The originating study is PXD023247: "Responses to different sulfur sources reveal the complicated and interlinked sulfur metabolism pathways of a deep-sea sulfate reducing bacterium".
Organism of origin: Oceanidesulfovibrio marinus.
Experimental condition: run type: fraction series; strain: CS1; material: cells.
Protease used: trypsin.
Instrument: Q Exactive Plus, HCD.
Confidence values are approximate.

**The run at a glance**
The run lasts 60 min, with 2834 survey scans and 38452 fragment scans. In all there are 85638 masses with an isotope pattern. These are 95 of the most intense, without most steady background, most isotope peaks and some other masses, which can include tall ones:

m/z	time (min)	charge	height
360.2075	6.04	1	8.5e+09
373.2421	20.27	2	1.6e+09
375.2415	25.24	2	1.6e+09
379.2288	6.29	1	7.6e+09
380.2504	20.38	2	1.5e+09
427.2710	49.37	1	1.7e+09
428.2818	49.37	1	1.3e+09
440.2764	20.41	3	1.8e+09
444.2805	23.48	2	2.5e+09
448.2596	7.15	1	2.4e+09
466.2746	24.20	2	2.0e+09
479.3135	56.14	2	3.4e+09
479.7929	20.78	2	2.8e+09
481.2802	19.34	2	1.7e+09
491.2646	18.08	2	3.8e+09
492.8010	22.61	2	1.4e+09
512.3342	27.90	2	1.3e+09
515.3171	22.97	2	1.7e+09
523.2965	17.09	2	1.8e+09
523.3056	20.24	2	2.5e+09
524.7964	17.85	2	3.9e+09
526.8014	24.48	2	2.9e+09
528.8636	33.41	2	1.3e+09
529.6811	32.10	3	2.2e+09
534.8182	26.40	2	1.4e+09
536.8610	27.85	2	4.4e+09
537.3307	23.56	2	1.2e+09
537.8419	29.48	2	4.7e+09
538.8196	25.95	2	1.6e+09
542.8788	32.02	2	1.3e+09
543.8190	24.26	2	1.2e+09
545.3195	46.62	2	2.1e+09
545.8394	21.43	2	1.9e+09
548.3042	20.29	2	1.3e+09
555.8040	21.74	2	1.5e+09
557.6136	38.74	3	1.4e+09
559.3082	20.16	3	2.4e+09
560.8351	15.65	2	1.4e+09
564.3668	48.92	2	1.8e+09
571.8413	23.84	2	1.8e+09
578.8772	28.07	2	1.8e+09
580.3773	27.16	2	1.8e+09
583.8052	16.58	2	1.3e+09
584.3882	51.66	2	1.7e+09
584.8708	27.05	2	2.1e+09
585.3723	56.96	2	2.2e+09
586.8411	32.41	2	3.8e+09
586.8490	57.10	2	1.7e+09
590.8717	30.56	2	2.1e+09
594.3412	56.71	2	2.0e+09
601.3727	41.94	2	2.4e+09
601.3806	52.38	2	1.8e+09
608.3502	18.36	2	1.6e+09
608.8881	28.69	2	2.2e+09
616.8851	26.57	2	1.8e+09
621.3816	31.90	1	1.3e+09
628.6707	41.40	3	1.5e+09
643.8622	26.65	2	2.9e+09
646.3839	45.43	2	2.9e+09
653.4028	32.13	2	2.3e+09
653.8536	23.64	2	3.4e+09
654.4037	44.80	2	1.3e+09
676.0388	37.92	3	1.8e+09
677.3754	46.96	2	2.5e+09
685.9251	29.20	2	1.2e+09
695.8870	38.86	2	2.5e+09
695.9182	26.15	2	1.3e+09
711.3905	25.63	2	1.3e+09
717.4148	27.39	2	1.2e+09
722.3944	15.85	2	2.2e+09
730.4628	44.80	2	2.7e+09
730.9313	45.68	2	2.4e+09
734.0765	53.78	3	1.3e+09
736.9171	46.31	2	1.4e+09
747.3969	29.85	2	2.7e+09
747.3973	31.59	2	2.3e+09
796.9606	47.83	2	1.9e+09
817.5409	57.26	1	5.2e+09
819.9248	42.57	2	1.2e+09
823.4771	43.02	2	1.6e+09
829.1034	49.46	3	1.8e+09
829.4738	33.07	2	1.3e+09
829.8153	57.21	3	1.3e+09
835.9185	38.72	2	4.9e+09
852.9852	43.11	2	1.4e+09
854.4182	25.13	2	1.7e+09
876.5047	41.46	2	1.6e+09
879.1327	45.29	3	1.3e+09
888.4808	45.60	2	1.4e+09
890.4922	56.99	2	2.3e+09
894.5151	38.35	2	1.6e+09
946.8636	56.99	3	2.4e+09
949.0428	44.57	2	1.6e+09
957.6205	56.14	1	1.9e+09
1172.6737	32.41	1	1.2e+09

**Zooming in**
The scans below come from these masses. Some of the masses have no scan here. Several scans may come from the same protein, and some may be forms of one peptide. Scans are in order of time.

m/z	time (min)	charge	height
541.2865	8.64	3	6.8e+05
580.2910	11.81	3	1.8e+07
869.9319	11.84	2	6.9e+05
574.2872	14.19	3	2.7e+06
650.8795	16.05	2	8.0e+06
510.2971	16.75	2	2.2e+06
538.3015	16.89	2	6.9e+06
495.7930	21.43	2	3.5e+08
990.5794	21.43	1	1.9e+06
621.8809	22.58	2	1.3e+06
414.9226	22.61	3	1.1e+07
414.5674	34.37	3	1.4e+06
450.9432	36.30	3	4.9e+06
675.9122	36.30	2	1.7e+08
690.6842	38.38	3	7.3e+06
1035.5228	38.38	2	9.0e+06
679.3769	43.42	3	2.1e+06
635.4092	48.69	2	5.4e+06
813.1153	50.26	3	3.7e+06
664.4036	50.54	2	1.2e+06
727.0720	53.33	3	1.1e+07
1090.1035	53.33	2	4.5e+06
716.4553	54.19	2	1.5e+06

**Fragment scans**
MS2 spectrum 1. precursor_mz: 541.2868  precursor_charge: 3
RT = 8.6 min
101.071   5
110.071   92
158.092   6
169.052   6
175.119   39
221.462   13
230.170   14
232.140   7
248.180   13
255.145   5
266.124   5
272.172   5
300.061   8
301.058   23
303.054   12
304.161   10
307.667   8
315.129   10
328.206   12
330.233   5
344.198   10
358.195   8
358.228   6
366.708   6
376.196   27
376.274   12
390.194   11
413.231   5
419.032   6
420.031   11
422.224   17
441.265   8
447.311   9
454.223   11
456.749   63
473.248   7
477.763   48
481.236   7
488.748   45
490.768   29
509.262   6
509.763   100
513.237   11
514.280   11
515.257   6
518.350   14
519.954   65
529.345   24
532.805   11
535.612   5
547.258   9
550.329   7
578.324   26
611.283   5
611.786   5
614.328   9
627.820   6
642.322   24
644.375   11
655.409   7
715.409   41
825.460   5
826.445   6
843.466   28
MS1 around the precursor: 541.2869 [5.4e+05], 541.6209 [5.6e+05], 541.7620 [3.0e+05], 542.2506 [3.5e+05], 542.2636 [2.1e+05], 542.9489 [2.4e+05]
Best hit: (tmt)-QM(ox)HHQADQILR 0.99
Source protein: HDOD domain-containing protein (DQK91_14645, A0A6P1ZI06)
Assigned peaks: y1 175.119 | y4 529.345 | y5 644.375 | y6 715.409 | y7 843.466 | y8²⁺ 490.768 | b1 358.228 | b3 642.322 | b4²⁺ 390.194 | b5²⁺ 454.223 | b7²⁺ 547.258 | b8²⁺ 611.283 | y1-NH3 158.092 | y7-H2O 825.460 | y7-NH3 826.445 | y7-H2O²⁺ 413.231 | b2-CH4SO 441.265 | b3-CH4SO 578.324 | a1 330.233 | a3 614.328 | p-CH4SO³⁺ 519.954 | p-NH3³⁺ 535.612 | int(QAD) 315.129 | imm(Q) 101.071 | imm(H) 110.071 | whole tag 230.170 | b8²⁺ 13C 611.786

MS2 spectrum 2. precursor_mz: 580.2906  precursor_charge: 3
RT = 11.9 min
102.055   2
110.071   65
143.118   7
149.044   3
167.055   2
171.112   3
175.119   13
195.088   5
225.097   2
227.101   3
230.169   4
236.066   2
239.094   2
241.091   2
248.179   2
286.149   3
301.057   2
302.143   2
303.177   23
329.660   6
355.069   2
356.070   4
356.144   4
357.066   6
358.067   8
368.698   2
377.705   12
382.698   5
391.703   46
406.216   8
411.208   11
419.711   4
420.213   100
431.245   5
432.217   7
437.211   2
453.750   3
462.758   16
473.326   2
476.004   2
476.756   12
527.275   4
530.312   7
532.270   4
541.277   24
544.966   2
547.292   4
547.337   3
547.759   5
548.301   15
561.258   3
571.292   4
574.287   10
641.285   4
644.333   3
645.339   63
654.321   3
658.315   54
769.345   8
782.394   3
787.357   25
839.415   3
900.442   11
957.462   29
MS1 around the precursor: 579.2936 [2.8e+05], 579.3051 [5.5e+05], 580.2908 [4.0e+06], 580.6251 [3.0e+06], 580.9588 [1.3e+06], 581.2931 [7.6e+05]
Best hit: (tmt)-NSVDHGIEPEEQR 0.99
Source protein: Chemotaxis protein CheA (E8L03_05850, A0ABX6ND03)
Assigned peaks: y1 175.119 | y2 303.177 | y3 432.217 | y4 561.258 | y5 658.315 | y5²⁺ 329.660 | y6 787.357 | y7 900.442 | y8 957.462 | y9²⁺ 547.759 | b2 431.245 | b3 530.312 | b4 645.339 | b5 782.394 | b5²⁺ 391.703 | b6 839.415 | b6²⁺ 420.213 | b7²⁺ 476.756 | b8²⁺ 541.277 | b10²⁺ 654.321 | y2-NH3 286.149 | y5-NH3 641.285 | y6-H2O 769.345 | b5-H2O²⁺ 382.698 | b6-H2O²⁺ 411.208 | b8-H2O²⁺ 532.270 | p-H2O³⁺ 574.287 | int(GI-CO) 143.118 | int(GI) 171.112 | int(HG) 195.088 | int(EP) 227.101 | int(EPE) 356.144 | int(HGIE) 437.211 | imm(E) 102.055 | imm(H) 110.071 | whole tag 230.169

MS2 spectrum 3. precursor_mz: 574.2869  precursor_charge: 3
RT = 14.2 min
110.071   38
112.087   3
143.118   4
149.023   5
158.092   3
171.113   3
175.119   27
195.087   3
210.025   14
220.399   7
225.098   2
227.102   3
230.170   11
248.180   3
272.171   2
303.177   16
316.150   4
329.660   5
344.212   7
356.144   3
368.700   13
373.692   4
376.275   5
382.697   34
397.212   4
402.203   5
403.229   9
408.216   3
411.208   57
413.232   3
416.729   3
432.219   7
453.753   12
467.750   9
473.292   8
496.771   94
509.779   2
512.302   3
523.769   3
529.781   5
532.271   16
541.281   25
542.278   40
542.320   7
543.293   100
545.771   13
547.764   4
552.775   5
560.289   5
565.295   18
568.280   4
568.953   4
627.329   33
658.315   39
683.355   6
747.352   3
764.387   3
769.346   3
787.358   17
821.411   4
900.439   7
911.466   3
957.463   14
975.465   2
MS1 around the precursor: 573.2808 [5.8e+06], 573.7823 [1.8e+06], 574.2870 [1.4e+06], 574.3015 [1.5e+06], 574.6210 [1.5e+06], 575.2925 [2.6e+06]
Against scan 2, the neutral mass is about 18.01 Da lighter. Recurring here: scan 2's y2, y3, y5, y5²⁺, y6, y7, y8 and y9²⁺. Moved by the same mass, divided by the ion's charge: that scan's b2 to 413.232, b3 to 512.302, b4 to 627.329, b5 to 764.387, b5²⁺ to 382.697.
Best hit: (tmt)-NS(-h2o)VDHGIEPEEQR 0.70 / (tmt)-NSVD(-h2o)HGIEPEEQR 0.15
Source protein: Chemotaxis protein CheA (E8L03_05850, A0ABX6ND03)
Assigned peaks for the leading candidate: y1 175.119 | y2 303.177 | y3 432.219 | y5 658.315 | y5²⁺ 329.660 | y6 787.358 | y7 900.439 | y8 957.463 | y9²⁺ 547.764 | b1 344.212 | b2 413.232 | b3 512.302 | b4 627.329 | b5 764.387 | b5²⁺ 382.697 | b6 821.411 | b6²⁺ 411.208 | b7²⁺ 467.750 | b8²⁺ 532.271 | y1-NH3 158.092 | y6-H2O 769.346 | b5-H2O²⁺ 373.692 | b6-H2O²⁺ 402.203 | p-H2O³⁺ 568.280 | int(GI-CO) 143.118 | int(GI) 171.113 | int(HG) 195.087 | int(EP) 227.102 | int(EPE) 356.144 | imm(H) 110.071 | imm(R-NH3) 112.087 | whole tag 230.170

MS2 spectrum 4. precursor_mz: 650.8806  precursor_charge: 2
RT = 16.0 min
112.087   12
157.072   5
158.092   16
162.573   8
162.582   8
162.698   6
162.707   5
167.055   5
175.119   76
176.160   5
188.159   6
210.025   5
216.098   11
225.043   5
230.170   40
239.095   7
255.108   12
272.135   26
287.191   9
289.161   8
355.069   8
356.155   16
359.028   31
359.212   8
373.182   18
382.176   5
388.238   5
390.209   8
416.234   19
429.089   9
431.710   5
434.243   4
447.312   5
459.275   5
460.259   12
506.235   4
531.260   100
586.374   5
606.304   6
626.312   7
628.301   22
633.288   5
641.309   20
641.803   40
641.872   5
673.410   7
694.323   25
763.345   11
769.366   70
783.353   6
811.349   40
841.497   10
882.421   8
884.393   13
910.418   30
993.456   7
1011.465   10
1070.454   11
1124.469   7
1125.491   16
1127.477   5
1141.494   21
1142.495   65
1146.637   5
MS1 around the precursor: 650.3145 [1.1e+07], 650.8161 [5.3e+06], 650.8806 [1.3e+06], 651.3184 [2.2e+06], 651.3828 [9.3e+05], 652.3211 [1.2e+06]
Best hit: (tmt)-ETPAPEAK(tmt) 0.90
Source protein: Chemotaxis protein CheA (E8L03_05850, A0ABX6ND03)
Assigned peaks: y2 447.312 | y4 673.410 | y6 841.497 | b1 359.212 | b2 460.259 | p-H2O²⁺ 641.872 | whole tag 230.170

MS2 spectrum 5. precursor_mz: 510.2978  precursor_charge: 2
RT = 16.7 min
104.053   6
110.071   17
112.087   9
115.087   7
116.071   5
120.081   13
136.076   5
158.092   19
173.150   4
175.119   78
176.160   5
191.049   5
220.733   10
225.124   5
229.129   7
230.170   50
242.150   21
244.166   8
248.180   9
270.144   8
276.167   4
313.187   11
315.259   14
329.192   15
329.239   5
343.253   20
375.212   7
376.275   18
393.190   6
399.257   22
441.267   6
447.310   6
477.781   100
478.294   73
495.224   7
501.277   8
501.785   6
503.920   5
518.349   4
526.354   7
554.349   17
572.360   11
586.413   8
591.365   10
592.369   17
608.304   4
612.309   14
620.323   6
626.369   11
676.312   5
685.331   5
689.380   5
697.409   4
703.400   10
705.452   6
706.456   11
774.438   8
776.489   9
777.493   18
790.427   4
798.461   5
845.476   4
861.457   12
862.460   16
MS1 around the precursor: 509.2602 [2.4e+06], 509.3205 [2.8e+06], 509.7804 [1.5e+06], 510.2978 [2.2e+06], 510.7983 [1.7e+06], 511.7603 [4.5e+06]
Best hit: (tmt)-TAVAMAAR 0.98
Source protein: Energy-coupling factor transporter transmembrane protein EcfT (DQK91_03910, A0A6P1ZJS6)
Assigned peaks: y1 175.119 | y7 689.380 | b4 572.360 | b5 703.400 | b6 774.438 | b7 845.476 | y1-NH3 158.092 | y2-NH3 229.129 | b4-H2O 554.349 | p-NH3²⁺ 501.785 | imm(M) 104.053 | imm(R-NH3) 112.087 | whole tag 230.170

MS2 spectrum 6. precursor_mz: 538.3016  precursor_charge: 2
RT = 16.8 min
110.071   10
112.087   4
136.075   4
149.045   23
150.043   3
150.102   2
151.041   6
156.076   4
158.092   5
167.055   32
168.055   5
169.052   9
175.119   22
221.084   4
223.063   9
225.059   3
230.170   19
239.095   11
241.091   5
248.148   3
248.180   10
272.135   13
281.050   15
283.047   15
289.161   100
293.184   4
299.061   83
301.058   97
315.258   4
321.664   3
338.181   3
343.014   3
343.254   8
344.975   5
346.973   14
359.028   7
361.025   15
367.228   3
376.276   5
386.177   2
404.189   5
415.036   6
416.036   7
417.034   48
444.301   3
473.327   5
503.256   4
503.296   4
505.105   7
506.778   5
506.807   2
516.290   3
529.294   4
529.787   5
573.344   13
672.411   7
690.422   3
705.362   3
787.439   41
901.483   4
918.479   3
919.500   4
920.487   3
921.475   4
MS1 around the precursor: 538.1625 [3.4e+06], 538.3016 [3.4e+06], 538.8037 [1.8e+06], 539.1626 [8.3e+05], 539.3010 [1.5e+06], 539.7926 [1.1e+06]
Best hit: (tmt)-LTEVN(deam)NR 0.99
Source protein: Chemotaxis protein CheA (E8L03_05850, A0ABX6ND03)
Assigned peaks: y1 175.119 | y2 289.161 | y3 404.189 | y4 503.256 | b1 343.254 | b2 444.301 | b3 573.344 | b4 672.411 | b5 787.439 | b6 901.483 | y1-NH3 158.092 | y2-NH3 272.135 | y3-H2O 386.177 | a1 315.258 | p-H2O²⁺ 529.294 | p-NH3²⁺ 529.787 | imm(R-NH3) 112.087 | whole tag 230.170

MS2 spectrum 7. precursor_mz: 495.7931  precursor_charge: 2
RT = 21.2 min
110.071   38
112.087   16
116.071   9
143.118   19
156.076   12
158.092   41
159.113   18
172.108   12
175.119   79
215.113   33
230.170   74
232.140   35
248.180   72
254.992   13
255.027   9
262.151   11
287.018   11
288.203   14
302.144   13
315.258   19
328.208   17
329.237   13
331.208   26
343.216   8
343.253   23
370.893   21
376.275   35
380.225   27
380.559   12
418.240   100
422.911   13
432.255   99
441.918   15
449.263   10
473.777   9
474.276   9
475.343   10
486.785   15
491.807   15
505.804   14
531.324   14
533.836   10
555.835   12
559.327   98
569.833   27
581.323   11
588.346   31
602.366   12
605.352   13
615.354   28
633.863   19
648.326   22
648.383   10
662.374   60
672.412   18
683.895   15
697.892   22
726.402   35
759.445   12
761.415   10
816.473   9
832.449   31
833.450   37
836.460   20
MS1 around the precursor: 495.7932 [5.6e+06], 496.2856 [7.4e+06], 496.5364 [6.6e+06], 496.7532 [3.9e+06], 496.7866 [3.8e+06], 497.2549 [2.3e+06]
Best hit: (tmt)-ITDISGR 0.98
Source protein: Chemotaxis protein CheA (E8L03_05850, A0ABX6ND03)
Assigned peaks: y1 175.119 | y2 232.140 | y4 432.255 | y6 648.326 | b1 343.253 | b3 559.327 | b4 672.412 | b5 759.445 | y1-NH3 158.092 | y2-NH3 215.113 | y3-NH3 302.144 | a1 315.258 | p-H2O²⁺ 486.785 | imm(R-NH3) 112.087 | whole tag 230.170

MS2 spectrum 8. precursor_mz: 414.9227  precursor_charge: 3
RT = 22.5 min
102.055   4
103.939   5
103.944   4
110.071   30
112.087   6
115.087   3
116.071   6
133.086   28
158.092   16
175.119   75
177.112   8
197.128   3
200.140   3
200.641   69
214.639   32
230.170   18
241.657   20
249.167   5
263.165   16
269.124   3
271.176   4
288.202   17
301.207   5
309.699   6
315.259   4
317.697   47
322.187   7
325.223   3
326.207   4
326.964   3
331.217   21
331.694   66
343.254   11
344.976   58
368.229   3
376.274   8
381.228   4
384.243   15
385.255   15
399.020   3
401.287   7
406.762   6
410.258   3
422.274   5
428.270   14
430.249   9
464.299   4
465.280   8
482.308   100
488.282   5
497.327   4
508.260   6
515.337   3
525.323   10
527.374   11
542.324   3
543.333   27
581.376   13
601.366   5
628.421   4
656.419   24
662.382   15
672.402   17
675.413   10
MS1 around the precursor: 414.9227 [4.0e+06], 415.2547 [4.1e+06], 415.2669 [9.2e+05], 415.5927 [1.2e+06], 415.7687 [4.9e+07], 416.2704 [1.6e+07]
Best hit: (tmt)-TPPHVPPLR 0.99
Source protein: HDOD domain-containing protein (DQK91_14645, A0A6P1ZI06)
Assigned peaks: y1 175.119 | y2 288.202 | y3 385.255 | y4 482.308 | y4²⁺ 241.657 | y5 581.376 | b1 331.217 | b2 428.270 | b3 525.323 | b4 662.382 | b4²⁺ 331.694 | b5²⁺ 381.228 | y1-NH3 158.092 | y2-NH3 271.176 | y3-NH3 368.229 | y4-H2O 464.299 | y4-NH3 465.280 | b2-H2O 410.258 | a3 497.327 | int(VP) 197.128 | imm(H) 110.071 | imm(R-NH3) 112.087 | whole tag 230.170

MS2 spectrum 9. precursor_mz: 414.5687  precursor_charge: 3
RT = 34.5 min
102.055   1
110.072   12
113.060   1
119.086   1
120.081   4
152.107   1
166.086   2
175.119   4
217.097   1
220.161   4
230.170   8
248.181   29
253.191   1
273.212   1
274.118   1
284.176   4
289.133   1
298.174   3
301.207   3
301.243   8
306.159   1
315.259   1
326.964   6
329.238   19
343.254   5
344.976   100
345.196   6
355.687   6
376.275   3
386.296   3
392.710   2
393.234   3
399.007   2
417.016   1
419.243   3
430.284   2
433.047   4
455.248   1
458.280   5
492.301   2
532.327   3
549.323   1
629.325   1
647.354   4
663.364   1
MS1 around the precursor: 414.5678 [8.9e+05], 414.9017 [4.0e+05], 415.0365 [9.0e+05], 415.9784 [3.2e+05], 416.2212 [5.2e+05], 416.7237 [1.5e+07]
Best hit: (tmt)-DLHDLIMR 0.99
Source protein: Uncharacterized protein (E8L03_18665, A0ABX6NJQ2)
Assigned peaks: y1 175.119 | y2 306.159 | y3 419.243 | y4 532.327 | y5 647.354 | y6²⁺ 392.710 | b1 345.196 | b2 458.280 | b3²⁺ 298.174 | b4²⁺ 355.687 | y2-NH3 289.133 | a2 430.284 | imm(H) 110.072 | whole tag 230.170

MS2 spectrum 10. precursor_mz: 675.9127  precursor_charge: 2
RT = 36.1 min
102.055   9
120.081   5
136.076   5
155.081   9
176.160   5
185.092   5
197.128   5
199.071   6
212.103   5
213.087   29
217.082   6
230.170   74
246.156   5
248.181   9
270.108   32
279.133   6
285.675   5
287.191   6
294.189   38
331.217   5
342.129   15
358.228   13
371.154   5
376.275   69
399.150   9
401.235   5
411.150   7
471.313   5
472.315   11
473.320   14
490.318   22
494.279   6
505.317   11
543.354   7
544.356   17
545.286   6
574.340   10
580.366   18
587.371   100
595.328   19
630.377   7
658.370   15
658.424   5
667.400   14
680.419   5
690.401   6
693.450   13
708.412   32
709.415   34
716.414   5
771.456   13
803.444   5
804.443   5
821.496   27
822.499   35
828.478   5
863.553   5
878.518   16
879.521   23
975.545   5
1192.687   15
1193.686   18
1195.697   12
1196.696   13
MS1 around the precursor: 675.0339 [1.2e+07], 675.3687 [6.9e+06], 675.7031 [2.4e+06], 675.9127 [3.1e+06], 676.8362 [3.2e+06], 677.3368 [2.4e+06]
Best hit: (tmt)-GNSGIIGFK(tmt) 0.99
Source protein: Chemotaxis protein CheA (E8L03_05850, A0ABX6ND03)
Assigned peaks: y1 376.275 | y3 580.366 | y4 693.450 | y6 863.553 | b1 287.191 | b2 401.235 | b4 545.286 | b5 658.370 | b6 771.456 | b7 828.478 | b8 975.545 | a5 630.377 | p-NH3²⁺ 667.400 | imm(F) 120.081 | whole tag 230.170

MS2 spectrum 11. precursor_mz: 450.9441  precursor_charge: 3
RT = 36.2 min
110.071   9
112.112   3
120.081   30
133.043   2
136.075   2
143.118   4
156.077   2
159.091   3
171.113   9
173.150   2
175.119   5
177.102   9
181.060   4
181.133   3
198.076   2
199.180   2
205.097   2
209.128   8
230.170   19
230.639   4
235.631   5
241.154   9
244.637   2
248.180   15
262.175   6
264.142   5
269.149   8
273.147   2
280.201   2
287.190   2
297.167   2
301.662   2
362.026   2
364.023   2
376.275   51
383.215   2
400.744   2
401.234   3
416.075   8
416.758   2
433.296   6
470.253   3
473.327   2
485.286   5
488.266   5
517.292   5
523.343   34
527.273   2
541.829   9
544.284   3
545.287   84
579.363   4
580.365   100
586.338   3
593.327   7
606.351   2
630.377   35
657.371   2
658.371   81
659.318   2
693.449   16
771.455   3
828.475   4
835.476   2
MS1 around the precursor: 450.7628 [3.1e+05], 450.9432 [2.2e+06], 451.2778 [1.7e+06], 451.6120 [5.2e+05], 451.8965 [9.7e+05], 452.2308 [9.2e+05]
The same neutral mass as scan 10, in a different charge state and at about the same time. The peaks in common include scan 10's b2, b4, b5, b6, b7, y1, y3 and y4.
Best hit: (tmt)-GNSGIIGFK(tmt) 0.99
Source protein: Chemotaxis protein CheA (E8L03_05850, A0ABX6ND03)
Assigned peaks: y1 376.275 | y2 523.343 | y2²⁺ 262.175 | y3 580.365 | y4 693.449 | b1 287.190 | b2 401.234 | b3 488.266 | b4 545.287 | b5 658.371 | b6 771.455 | b7 828.475 | b3-H2O 470.253 | b4-H2O 527.273 | a4 517.292 | a5 630.377 | int(GI-CO) 143.118 | int(GI) 171.113 | int(GF-CO) 177.102 | int(GF) 205.097 | imm(F) 120.081 | whole tag 230.170

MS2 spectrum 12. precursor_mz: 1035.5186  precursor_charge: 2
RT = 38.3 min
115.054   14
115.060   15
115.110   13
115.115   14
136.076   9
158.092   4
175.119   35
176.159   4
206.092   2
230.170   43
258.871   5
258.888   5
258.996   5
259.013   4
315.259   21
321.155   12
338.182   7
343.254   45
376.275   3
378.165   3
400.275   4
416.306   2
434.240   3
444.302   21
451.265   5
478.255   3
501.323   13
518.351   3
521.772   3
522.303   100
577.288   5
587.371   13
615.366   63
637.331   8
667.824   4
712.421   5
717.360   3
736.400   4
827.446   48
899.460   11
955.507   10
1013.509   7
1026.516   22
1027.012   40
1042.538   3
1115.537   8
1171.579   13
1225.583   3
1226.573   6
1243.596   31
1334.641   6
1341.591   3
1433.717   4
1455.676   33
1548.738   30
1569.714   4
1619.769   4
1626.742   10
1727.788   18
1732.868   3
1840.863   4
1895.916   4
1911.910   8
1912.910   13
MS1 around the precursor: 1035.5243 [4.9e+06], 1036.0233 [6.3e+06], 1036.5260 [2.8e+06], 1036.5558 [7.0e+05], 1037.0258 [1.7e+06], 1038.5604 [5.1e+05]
Best hit: (tmt)-LTGNPDQSEYVDALYR 0.99
Source protein: Chemotaxis protein CheA (E8L03_05850, A0ABX6ND03)
Assigned peaks: y1 175.119 | y2 338.182 | y3 451.265 | y4 522.303 | y5 637.331 | y6 736.400 | y7 899.460 | y9 1115.537 | y10 1243.596 | y12 1455.676 | y13 1569.714 | y14 1626.742 | y15 1727.788 | b1 343.254 | b2 444.302 | b3 501.323 | b4 615.366 | b5 712.421 | b6 827.446 | b7 955.507 | b8 1042.538 | b9 1171.579 | b10 1334.641 | b11 1433.717 | b12 1548.738 | b13 1619.769 | b14 1732.868 | b15 1895.916 | y1-NH3 158.092 | y2-NH3 321.155 | y3-NH3 434.240 | y10-H2O 1225.583 | y10-NH3 1226.573 | y11-NH3 1341.591 | a1 315.259 | a2 416.306 | a4 587.371 | p-H2O²⁺ 1026.516 | p-NH3²⁺ 1027.012 | int(YVD) 378.165 | imm(Y) 136.076 | whole tag 230.170

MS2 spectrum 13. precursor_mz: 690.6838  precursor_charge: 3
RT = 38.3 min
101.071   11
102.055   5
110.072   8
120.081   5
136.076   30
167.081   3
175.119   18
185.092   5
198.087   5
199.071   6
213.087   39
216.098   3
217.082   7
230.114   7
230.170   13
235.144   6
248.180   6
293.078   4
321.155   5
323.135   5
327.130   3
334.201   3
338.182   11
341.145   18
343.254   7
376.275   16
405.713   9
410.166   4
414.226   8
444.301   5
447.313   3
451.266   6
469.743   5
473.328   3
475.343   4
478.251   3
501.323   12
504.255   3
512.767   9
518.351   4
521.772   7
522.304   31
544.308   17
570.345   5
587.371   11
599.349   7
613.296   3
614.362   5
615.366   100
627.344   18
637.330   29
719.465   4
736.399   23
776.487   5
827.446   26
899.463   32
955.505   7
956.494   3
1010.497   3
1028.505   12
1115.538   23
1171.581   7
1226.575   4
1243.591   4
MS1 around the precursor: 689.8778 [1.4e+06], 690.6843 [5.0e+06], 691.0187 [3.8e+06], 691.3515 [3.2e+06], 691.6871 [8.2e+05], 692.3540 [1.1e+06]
The same neutral mass as scan 12, in a different charge state and at about the same time. The peaks in common include scan 12's y2, y3, y4, y5, y6, y7, y9 and y10.
Best hit: (tmt)-LTGNPDQSEYVDALYR 0.99
Source protein: Chemotaxis protein CheA (E8L03_05850, A0ABX6ND03)
Assigned peaks: y1 175.119 | y2 338.182 | y3 451.266 | y4 522.304 | y5 637.330 | y6 736.399 | y7 899.463 | y8 1028.505 | y9 1115.538 | y10 1243.591 | b1 343.254 | b2 444.301 | b3 501.323 | b4 615.366 | b6 827.446 | b7 955.505 | b9 1171.581 | y2-NH3 321.155 | y8-H2O 1010.497 | y10-NH3 1226.575 | y10-H2O²⁺ 613.296 | a3 473.328 | a4 587.371 | int(PD-CO) 185.092 | int(QS-H2O) 198.087 | int(SE-H2O) 199.071 | int(PD) 213.087 | int(QS) 216.098 | int(SE) 217.082 | int(NPD) 327.130 | int(PDQ) 341.145 | imm(Q) 101.071 | imm(E) 102.055 | imm(Y) 136.076 | whole tag 230.170

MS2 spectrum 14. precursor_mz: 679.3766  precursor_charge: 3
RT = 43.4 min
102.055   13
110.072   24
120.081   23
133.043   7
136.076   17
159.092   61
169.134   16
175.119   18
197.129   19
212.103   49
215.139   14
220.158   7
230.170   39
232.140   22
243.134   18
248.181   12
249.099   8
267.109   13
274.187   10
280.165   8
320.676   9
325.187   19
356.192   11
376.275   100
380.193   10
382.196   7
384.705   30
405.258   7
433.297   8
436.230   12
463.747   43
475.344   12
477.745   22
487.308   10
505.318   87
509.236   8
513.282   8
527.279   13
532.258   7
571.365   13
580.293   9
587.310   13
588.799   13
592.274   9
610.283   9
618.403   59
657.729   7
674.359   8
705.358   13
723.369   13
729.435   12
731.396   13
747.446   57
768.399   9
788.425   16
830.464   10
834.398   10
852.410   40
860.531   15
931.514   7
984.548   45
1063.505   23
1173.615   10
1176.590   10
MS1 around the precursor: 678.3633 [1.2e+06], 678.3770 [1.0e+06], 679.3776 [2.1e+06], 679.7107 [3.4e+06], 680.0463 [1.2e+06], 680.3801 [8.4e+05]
Best hit: EHLETIEPNLLELEK(tmt) 0.99
Source protein: Chemotaxis protein CheA (E8L03_05850, A0ABX6ND03)
Assigned peaks: y1 376.275 | y2 505.318 | y3 618.403 | y4 747.446 | y5 860.531 | y6²⁺ 487.308 | b2 267.109 | b3 380.193 | b4 509.236 | b5 610.283 | b6 723.369 | b7 852.410 | b9 1063.505 | b9²⁺ 532.258 | b10 1176.590 | b10²⁺ 588.799 | y4-H2O 729.435 | b2-H2O 249.099 | b5-H2O 592.274 | b6-H2O 705.358 | b7-H2O 834.398 | a1 102.055 | int(TI-H2O) 197.129 | int(PN) 212.103 | int(TI) 215.139 | int(LE) 243.134 | int(PNL) 325.187 | imm(H) 110.072 | whole tag 230.170

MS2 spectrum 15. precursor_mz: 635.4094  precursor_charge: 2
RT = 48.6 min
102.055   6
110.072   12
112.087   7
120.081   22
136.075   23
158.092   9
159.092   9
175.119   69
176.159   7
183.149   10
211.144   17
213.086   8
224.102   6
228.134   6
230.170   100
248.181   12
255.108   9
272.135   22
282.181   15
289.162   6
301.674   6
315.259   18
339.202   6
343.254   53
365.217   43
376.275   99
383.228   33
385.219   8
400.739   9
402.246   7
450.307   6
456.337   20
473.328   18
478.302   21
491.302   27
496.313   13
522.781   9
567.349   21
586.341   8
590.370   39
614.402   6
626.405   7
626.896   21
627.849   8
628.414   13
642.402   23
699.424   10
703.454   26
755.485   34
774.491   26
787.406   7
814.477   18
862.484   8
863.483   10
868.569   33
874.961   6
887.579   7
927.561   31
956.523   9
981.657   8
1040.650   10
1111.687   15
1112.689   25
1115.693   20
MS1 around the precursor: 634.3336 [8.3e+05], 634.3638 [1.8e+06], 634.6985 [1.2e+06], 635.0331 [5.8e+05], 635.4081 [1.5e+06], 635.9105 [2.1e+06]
Best hit: (tmt)-LIGELIINR 0.99
Source protein: Chemotaxis protein CheA (E8L03_05850, A0ABX6ND03)
Assigned peaks: y1 175.119 | y2 289.162 | y3 402.246 | y5 628.414 | y7 814.477 | y8 927.561 | b1 343.254 | b2 456.337 | b4 642.402 | b5 755.485 | b6 868.569 | b7 981.657 | y1-NH3 158.092 | y2-NH3 272.135 | y3-NH3 385.219 | a1 315.259 | a4 614.402 | p-H2O²⁺ 626.405 | p-NH3²⁺ 626.896 | imm(E) 102.055 | imm(R-NH3) 112.087 | whole tag 230.170

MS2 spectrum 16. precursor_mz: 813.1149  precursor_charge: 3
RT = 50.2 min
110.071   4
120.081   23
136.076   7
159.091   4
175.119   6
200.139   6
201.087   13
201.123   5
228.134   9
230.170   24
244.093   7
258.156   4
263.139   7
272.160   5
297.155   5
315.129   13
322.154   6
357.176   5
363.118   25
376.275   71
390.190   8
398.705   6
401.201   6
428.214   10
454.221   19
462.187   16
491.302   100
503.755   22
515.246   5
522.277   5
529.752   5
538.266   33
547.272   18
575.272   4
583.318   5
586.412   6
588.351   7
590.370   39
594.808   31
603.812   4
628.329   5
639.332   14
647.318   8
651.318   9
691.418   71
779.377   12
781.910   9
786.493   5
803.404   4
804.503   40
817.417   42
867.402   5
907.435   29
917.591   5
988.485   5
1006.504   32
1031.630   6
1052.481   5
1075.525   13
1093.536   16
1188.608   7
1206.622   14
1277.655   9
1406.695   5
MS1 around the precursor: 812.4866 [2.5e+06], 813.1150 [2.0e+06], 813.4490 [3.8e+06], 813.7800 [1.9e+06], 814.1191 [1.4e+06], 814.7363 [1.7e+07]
Best hit: (tmt)-YEEQQVSLAENLLTVDK(tmt) 0.99
Source protein: YnbE family lipoprotein (E8L03_02085, A0ABX6NDG0)
Assigned peaks: y1 376.275 | y2 491.302 | y3 590.370 | y4 691.418 | y5 804.503 | y6 917.591 | y7 1031.630 | b2 522.277 | b3 651.318 | b4 779.377 | b5 907.435 | b6 1006.504 | b7 1093.536 | b8 1206.622 | b9 1277.655 | b10 1406.695 | y5-H2O 786.493 | b6-H2O 988.485 | b7-H2O 1075.525 | b8-H2O 1188.608 | int(QV-CO) 200.139 | int(AE) 201.087 | int(SL) 201.123 | int(QV) 228.134 | int(EN) 244.093 | int(SLA) 272.160 | int(AEN) 315.129 | int(ENL) 357.176 | int(SLAE) 401.201 | int(LAEN) 428.214 | imm(Y) 136.076 | whole tag 230.170

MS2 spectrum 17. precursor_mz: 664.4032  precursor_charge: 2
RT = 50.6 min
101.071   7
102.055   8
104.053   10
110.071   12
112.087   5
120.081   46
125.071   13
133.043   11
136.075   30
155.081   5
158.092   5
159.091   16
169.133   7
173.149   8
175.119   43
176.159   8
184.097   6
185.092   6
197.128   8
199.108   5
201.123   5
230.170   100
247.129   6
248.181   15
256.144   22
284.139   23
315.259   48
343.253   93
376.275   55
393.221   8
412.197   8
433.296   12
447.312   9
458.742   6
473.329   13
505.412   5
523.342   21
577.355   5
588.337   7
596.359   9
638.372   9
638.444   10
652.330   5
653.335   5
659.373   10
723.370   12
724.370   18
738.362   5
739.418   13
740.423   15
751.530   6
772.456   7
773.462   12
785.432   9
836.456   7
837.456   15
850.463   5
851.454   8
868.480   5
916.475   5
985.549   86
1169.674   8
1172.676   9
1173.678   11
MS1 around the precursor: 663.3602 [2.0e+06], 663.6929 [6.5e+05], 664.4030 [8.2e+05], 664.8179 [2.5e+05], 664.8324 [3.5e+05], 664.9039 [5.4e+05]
Best hit: (tmt)-LPVVLC(cam)LER 0.55
Source protein: diguanylate cyclase (DQK91_12930, A0A6P1ZFW3), if the peptide is right
Assigned peaks: y1 175.119 | y8 985.549 | b1 343.253 | b4 638.444 | b5 751.530 | y1-NH3 158.092 | a1 315.259 | imm(E) 102.055 | imm(R-NH3) 112.087 | imm(C(cam)) 133.043 | whole tag 230.170

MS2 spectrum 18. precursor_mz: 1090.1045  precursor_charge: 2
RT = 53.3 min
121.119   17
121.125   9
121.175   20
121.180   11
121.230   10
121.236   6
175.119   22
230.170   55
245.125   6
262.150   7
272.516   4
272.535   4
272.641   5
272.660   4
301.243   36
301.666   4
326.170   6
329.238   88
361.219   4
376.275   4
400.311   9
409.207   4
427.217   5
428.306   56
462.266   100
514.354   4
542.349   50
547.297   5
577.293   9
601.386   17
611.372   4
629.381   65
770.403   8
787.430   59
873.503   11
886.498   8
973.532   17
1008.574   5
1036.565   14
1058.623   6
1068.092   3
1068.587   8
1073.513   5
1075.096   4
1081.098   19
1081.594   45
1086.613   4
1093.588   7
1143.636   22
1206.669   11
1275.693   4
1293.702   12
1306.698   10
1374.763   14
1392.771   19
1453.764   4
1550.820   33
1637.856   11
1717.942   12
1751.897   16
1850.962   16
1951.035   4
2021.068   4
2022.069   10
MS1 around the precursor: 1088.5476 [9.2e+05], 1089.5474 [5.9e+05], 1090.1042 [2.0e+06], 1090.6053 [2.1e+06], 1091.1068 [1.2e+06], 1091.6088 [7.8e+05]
Best hit: (tmt)-VVNSPFYGLSVPIDTVSR 0.99
Source protein: HDOD domain-containing protein (DQK91_14645, A0A6P1ZI06)
Assigned peaks: y1 175.119 | y2 262.150 | y3 361.219 | y4 462.266 | y5 577.293 | y7 787.430 | y8 886.498 | y9 973.532 | y10 1086.613 | y11 1143.636 | y12 1306.698 | y13 1453.764 | y14 1550.820 | y15 1637.856 | y16 1751.897 | y17 1850.962 | b1 329.238 | b2 428.306 | b3 542.349 | b4 629.381 | b6 873.503 | b7 1036.565 | b8 1093.588 | b9 1206.669 | b10 1293.702 | b11 1392.771 | b14 1717.942 | y2-NH3 245.125 | y7-NH3 770.403 | b4-H2O 611.372 | b10-H2O 1275.693 | b11-H2O 1374.763 | a1 301.243 | a2 400.311 | a3 514.354 | a4 601.386 | a7 1008.574 | p-H2O²⁺ 1081.098 | p-NH3²⁺ 1081.594 | int(PID) 326.170 | int(PIDT) 427.217 | whole tag 230.170

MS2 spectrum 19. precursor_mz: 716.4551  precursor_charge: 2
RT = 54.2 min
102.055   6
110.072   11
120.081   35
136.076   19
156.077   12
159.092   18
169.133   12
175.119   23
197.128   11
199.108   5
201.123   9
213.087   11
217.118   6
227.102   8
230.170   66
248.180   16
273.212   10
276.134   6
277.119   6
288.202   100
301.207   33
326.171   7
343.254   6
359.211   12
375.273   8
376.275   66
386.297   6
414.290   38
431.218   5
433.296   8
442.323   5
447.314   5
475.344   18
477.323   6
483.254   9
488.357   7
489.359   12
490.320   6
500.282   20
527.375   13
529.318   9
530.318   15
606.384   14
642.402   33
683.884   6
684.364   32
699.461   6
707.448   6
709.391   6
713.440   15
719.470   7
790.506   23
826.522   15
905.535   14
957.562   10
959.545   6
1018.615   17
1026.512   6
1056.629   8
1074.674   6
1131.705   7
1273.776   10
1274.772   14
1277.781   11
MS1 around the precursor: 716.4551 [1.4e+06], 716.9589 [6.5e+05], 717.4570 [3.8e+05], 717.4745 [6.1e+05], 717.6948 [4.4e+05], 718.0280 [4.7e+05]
Best hit: (tmt)-AIIDALMVK(tmt) 0.99
Source protein: Chemotaxis protein CheA (E8L03_05850, A0ABX6ND03)
Assigned peaks: y1 376.275 | y2 475.344 | y3 606.384 | y4 719.470 | y5 790.506 | y6 905.535 | y7 1018.615 | y8 1131.705 | b1 301.207 | b2 414.290 | b3 527.375 | b4 642.402 | b5 713.440 | b6 826.522 | b7 957.562 | b8 1056.629 | a1 273.212 | a2 386.297 | p-H2O²⁺ 707.448 | whole tag 230.170

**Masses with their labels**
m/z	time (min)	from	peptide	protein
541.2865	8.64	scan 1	(tmt)-QM(ox)HHQADQILR	HDOD domain-containing protein (A0A6P1ZI06)
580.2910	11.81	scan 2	(tmt)-NSVDHGIEPEEQR	Chemotaxis protein CheA (A0ABX6ND03)
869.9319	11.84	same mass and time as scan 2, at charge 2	(tmt)-NSVDHGIEPEEQR	Chemotaxis protein CheA (A0ABX6ND03)
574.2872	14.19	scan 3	(tmt)-NS(-h2o)VDHGIEPEEQR (site uncertain)	Chemotaxis protein CheA (A0ABX6ND03)
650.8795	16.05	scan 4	(tmt)-ETPAPEAK(tmt)	Chemotaxis protein CheA (A0ABX6ND03)
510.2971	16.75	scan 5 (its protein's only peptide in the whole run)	(tmt)-TAVAMAAR	Energy-coupling factor transporter transmembrane protein EcfT (A0A6P1ZJS6) (rests on one peptide)
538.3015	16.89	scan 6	(tmt)-LTEVN(deam)NR	Chemotaxis protein CheA (A0ABX6ND03)
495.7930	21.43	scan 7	(tmt)-ITDISGR	Chemotaxis protein CheA (A0ABX6ND03)
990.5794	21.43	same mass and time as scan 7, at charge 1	(tmt)-ITDISGR	Chemotaxis protein CheA (A0ABX6ND03)
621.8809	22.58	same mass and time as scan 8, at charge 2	(tmt)-TPPHVPPLR	HDOD domain-containing protein (A0A6P1ZI06)
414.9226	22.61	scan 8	(tmt)-TPPHVPPLR	HDOD domain-containing protein (A0A6P1ZI06)
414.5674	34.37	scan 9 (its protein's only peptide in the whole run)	(tmt)-DLHDLIMR	Uncharacterized protein (A0ABX6NJQ2) (rests on one peptide)
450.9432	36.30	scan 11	(tmt)-GNSGIIGFK(tmt)	Chemotaxis protein CheA (A0ABX6ND03)
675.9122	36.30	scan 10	(tmt)-GNSGIIGFK(tmt)	Chemotaxis protein CheA (A0ABX6ND03)
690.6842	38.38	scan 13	(tmt)-LTGNPDQSEYVDALYR	Chemotaxis protein CheA (A0ABX6ND03)
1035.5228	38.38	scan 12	(tmt)-LTGNPDQSEYVDALYR	Chemotaxis protein CheA (A0ABX6ND03)
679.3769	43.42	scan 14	EHLETIEPNLLELEK(tmt)	Chemotaxis protein CheA (A0ABX6ND03)
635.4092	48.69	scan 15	(tmt)-LIGELIINR	Chemotaxis protein CheA (A0ABX6ND03)
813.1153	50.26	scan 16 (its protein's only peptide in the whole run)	(tmt)-YEEQQVSLAENLLTVDK(tmt)	YnbE family lipoprotein (A0ABX6NDG0) (rests on one peptide)
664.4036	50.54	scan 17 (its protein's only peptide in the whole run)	(tmt)-LPVVLC(cam)LER (uncertain)	diguanylate cyclase (A0A6P1ZFW3), if the peptide is right (rests on one peptide)
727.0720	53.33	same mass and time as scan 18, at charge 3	(tmt)-VVNSPFYGLSVPIDTVSR	HDOD domain-containing protein (A0A6P1ZI06)
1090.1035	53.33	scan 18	(tmt)-VVNSPFYGLSVPIDTVSR	HDOD domain-containing protein (A0A6P1ZI06)
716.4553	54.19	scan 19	(tmt)-AIIDALMVK(tmt)	Chemotaxis protein CheA (A0ABX6ND03)

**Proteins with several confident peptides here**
- Scans 1, 8 and 18: 3 peptides of HDOD domain-containing protein (DQK91_14645, A0A6P1ZI06). These scans cover residues 170-178, 232-249 and 442-452 of its 458 residues.
- Scans 2, 3, 4, 6, 7, 10, 11, 12, 13, 14, 15 and 19: 9 peptides of Chemotaxis protein CheA (E8L03_05850, A0ABX6ND03). These scans cover residues 20-34, 257-265, 398-413, 546-553, 609-617, 720-732, 808-814, 853-861 and 885-891 of its 991 residues.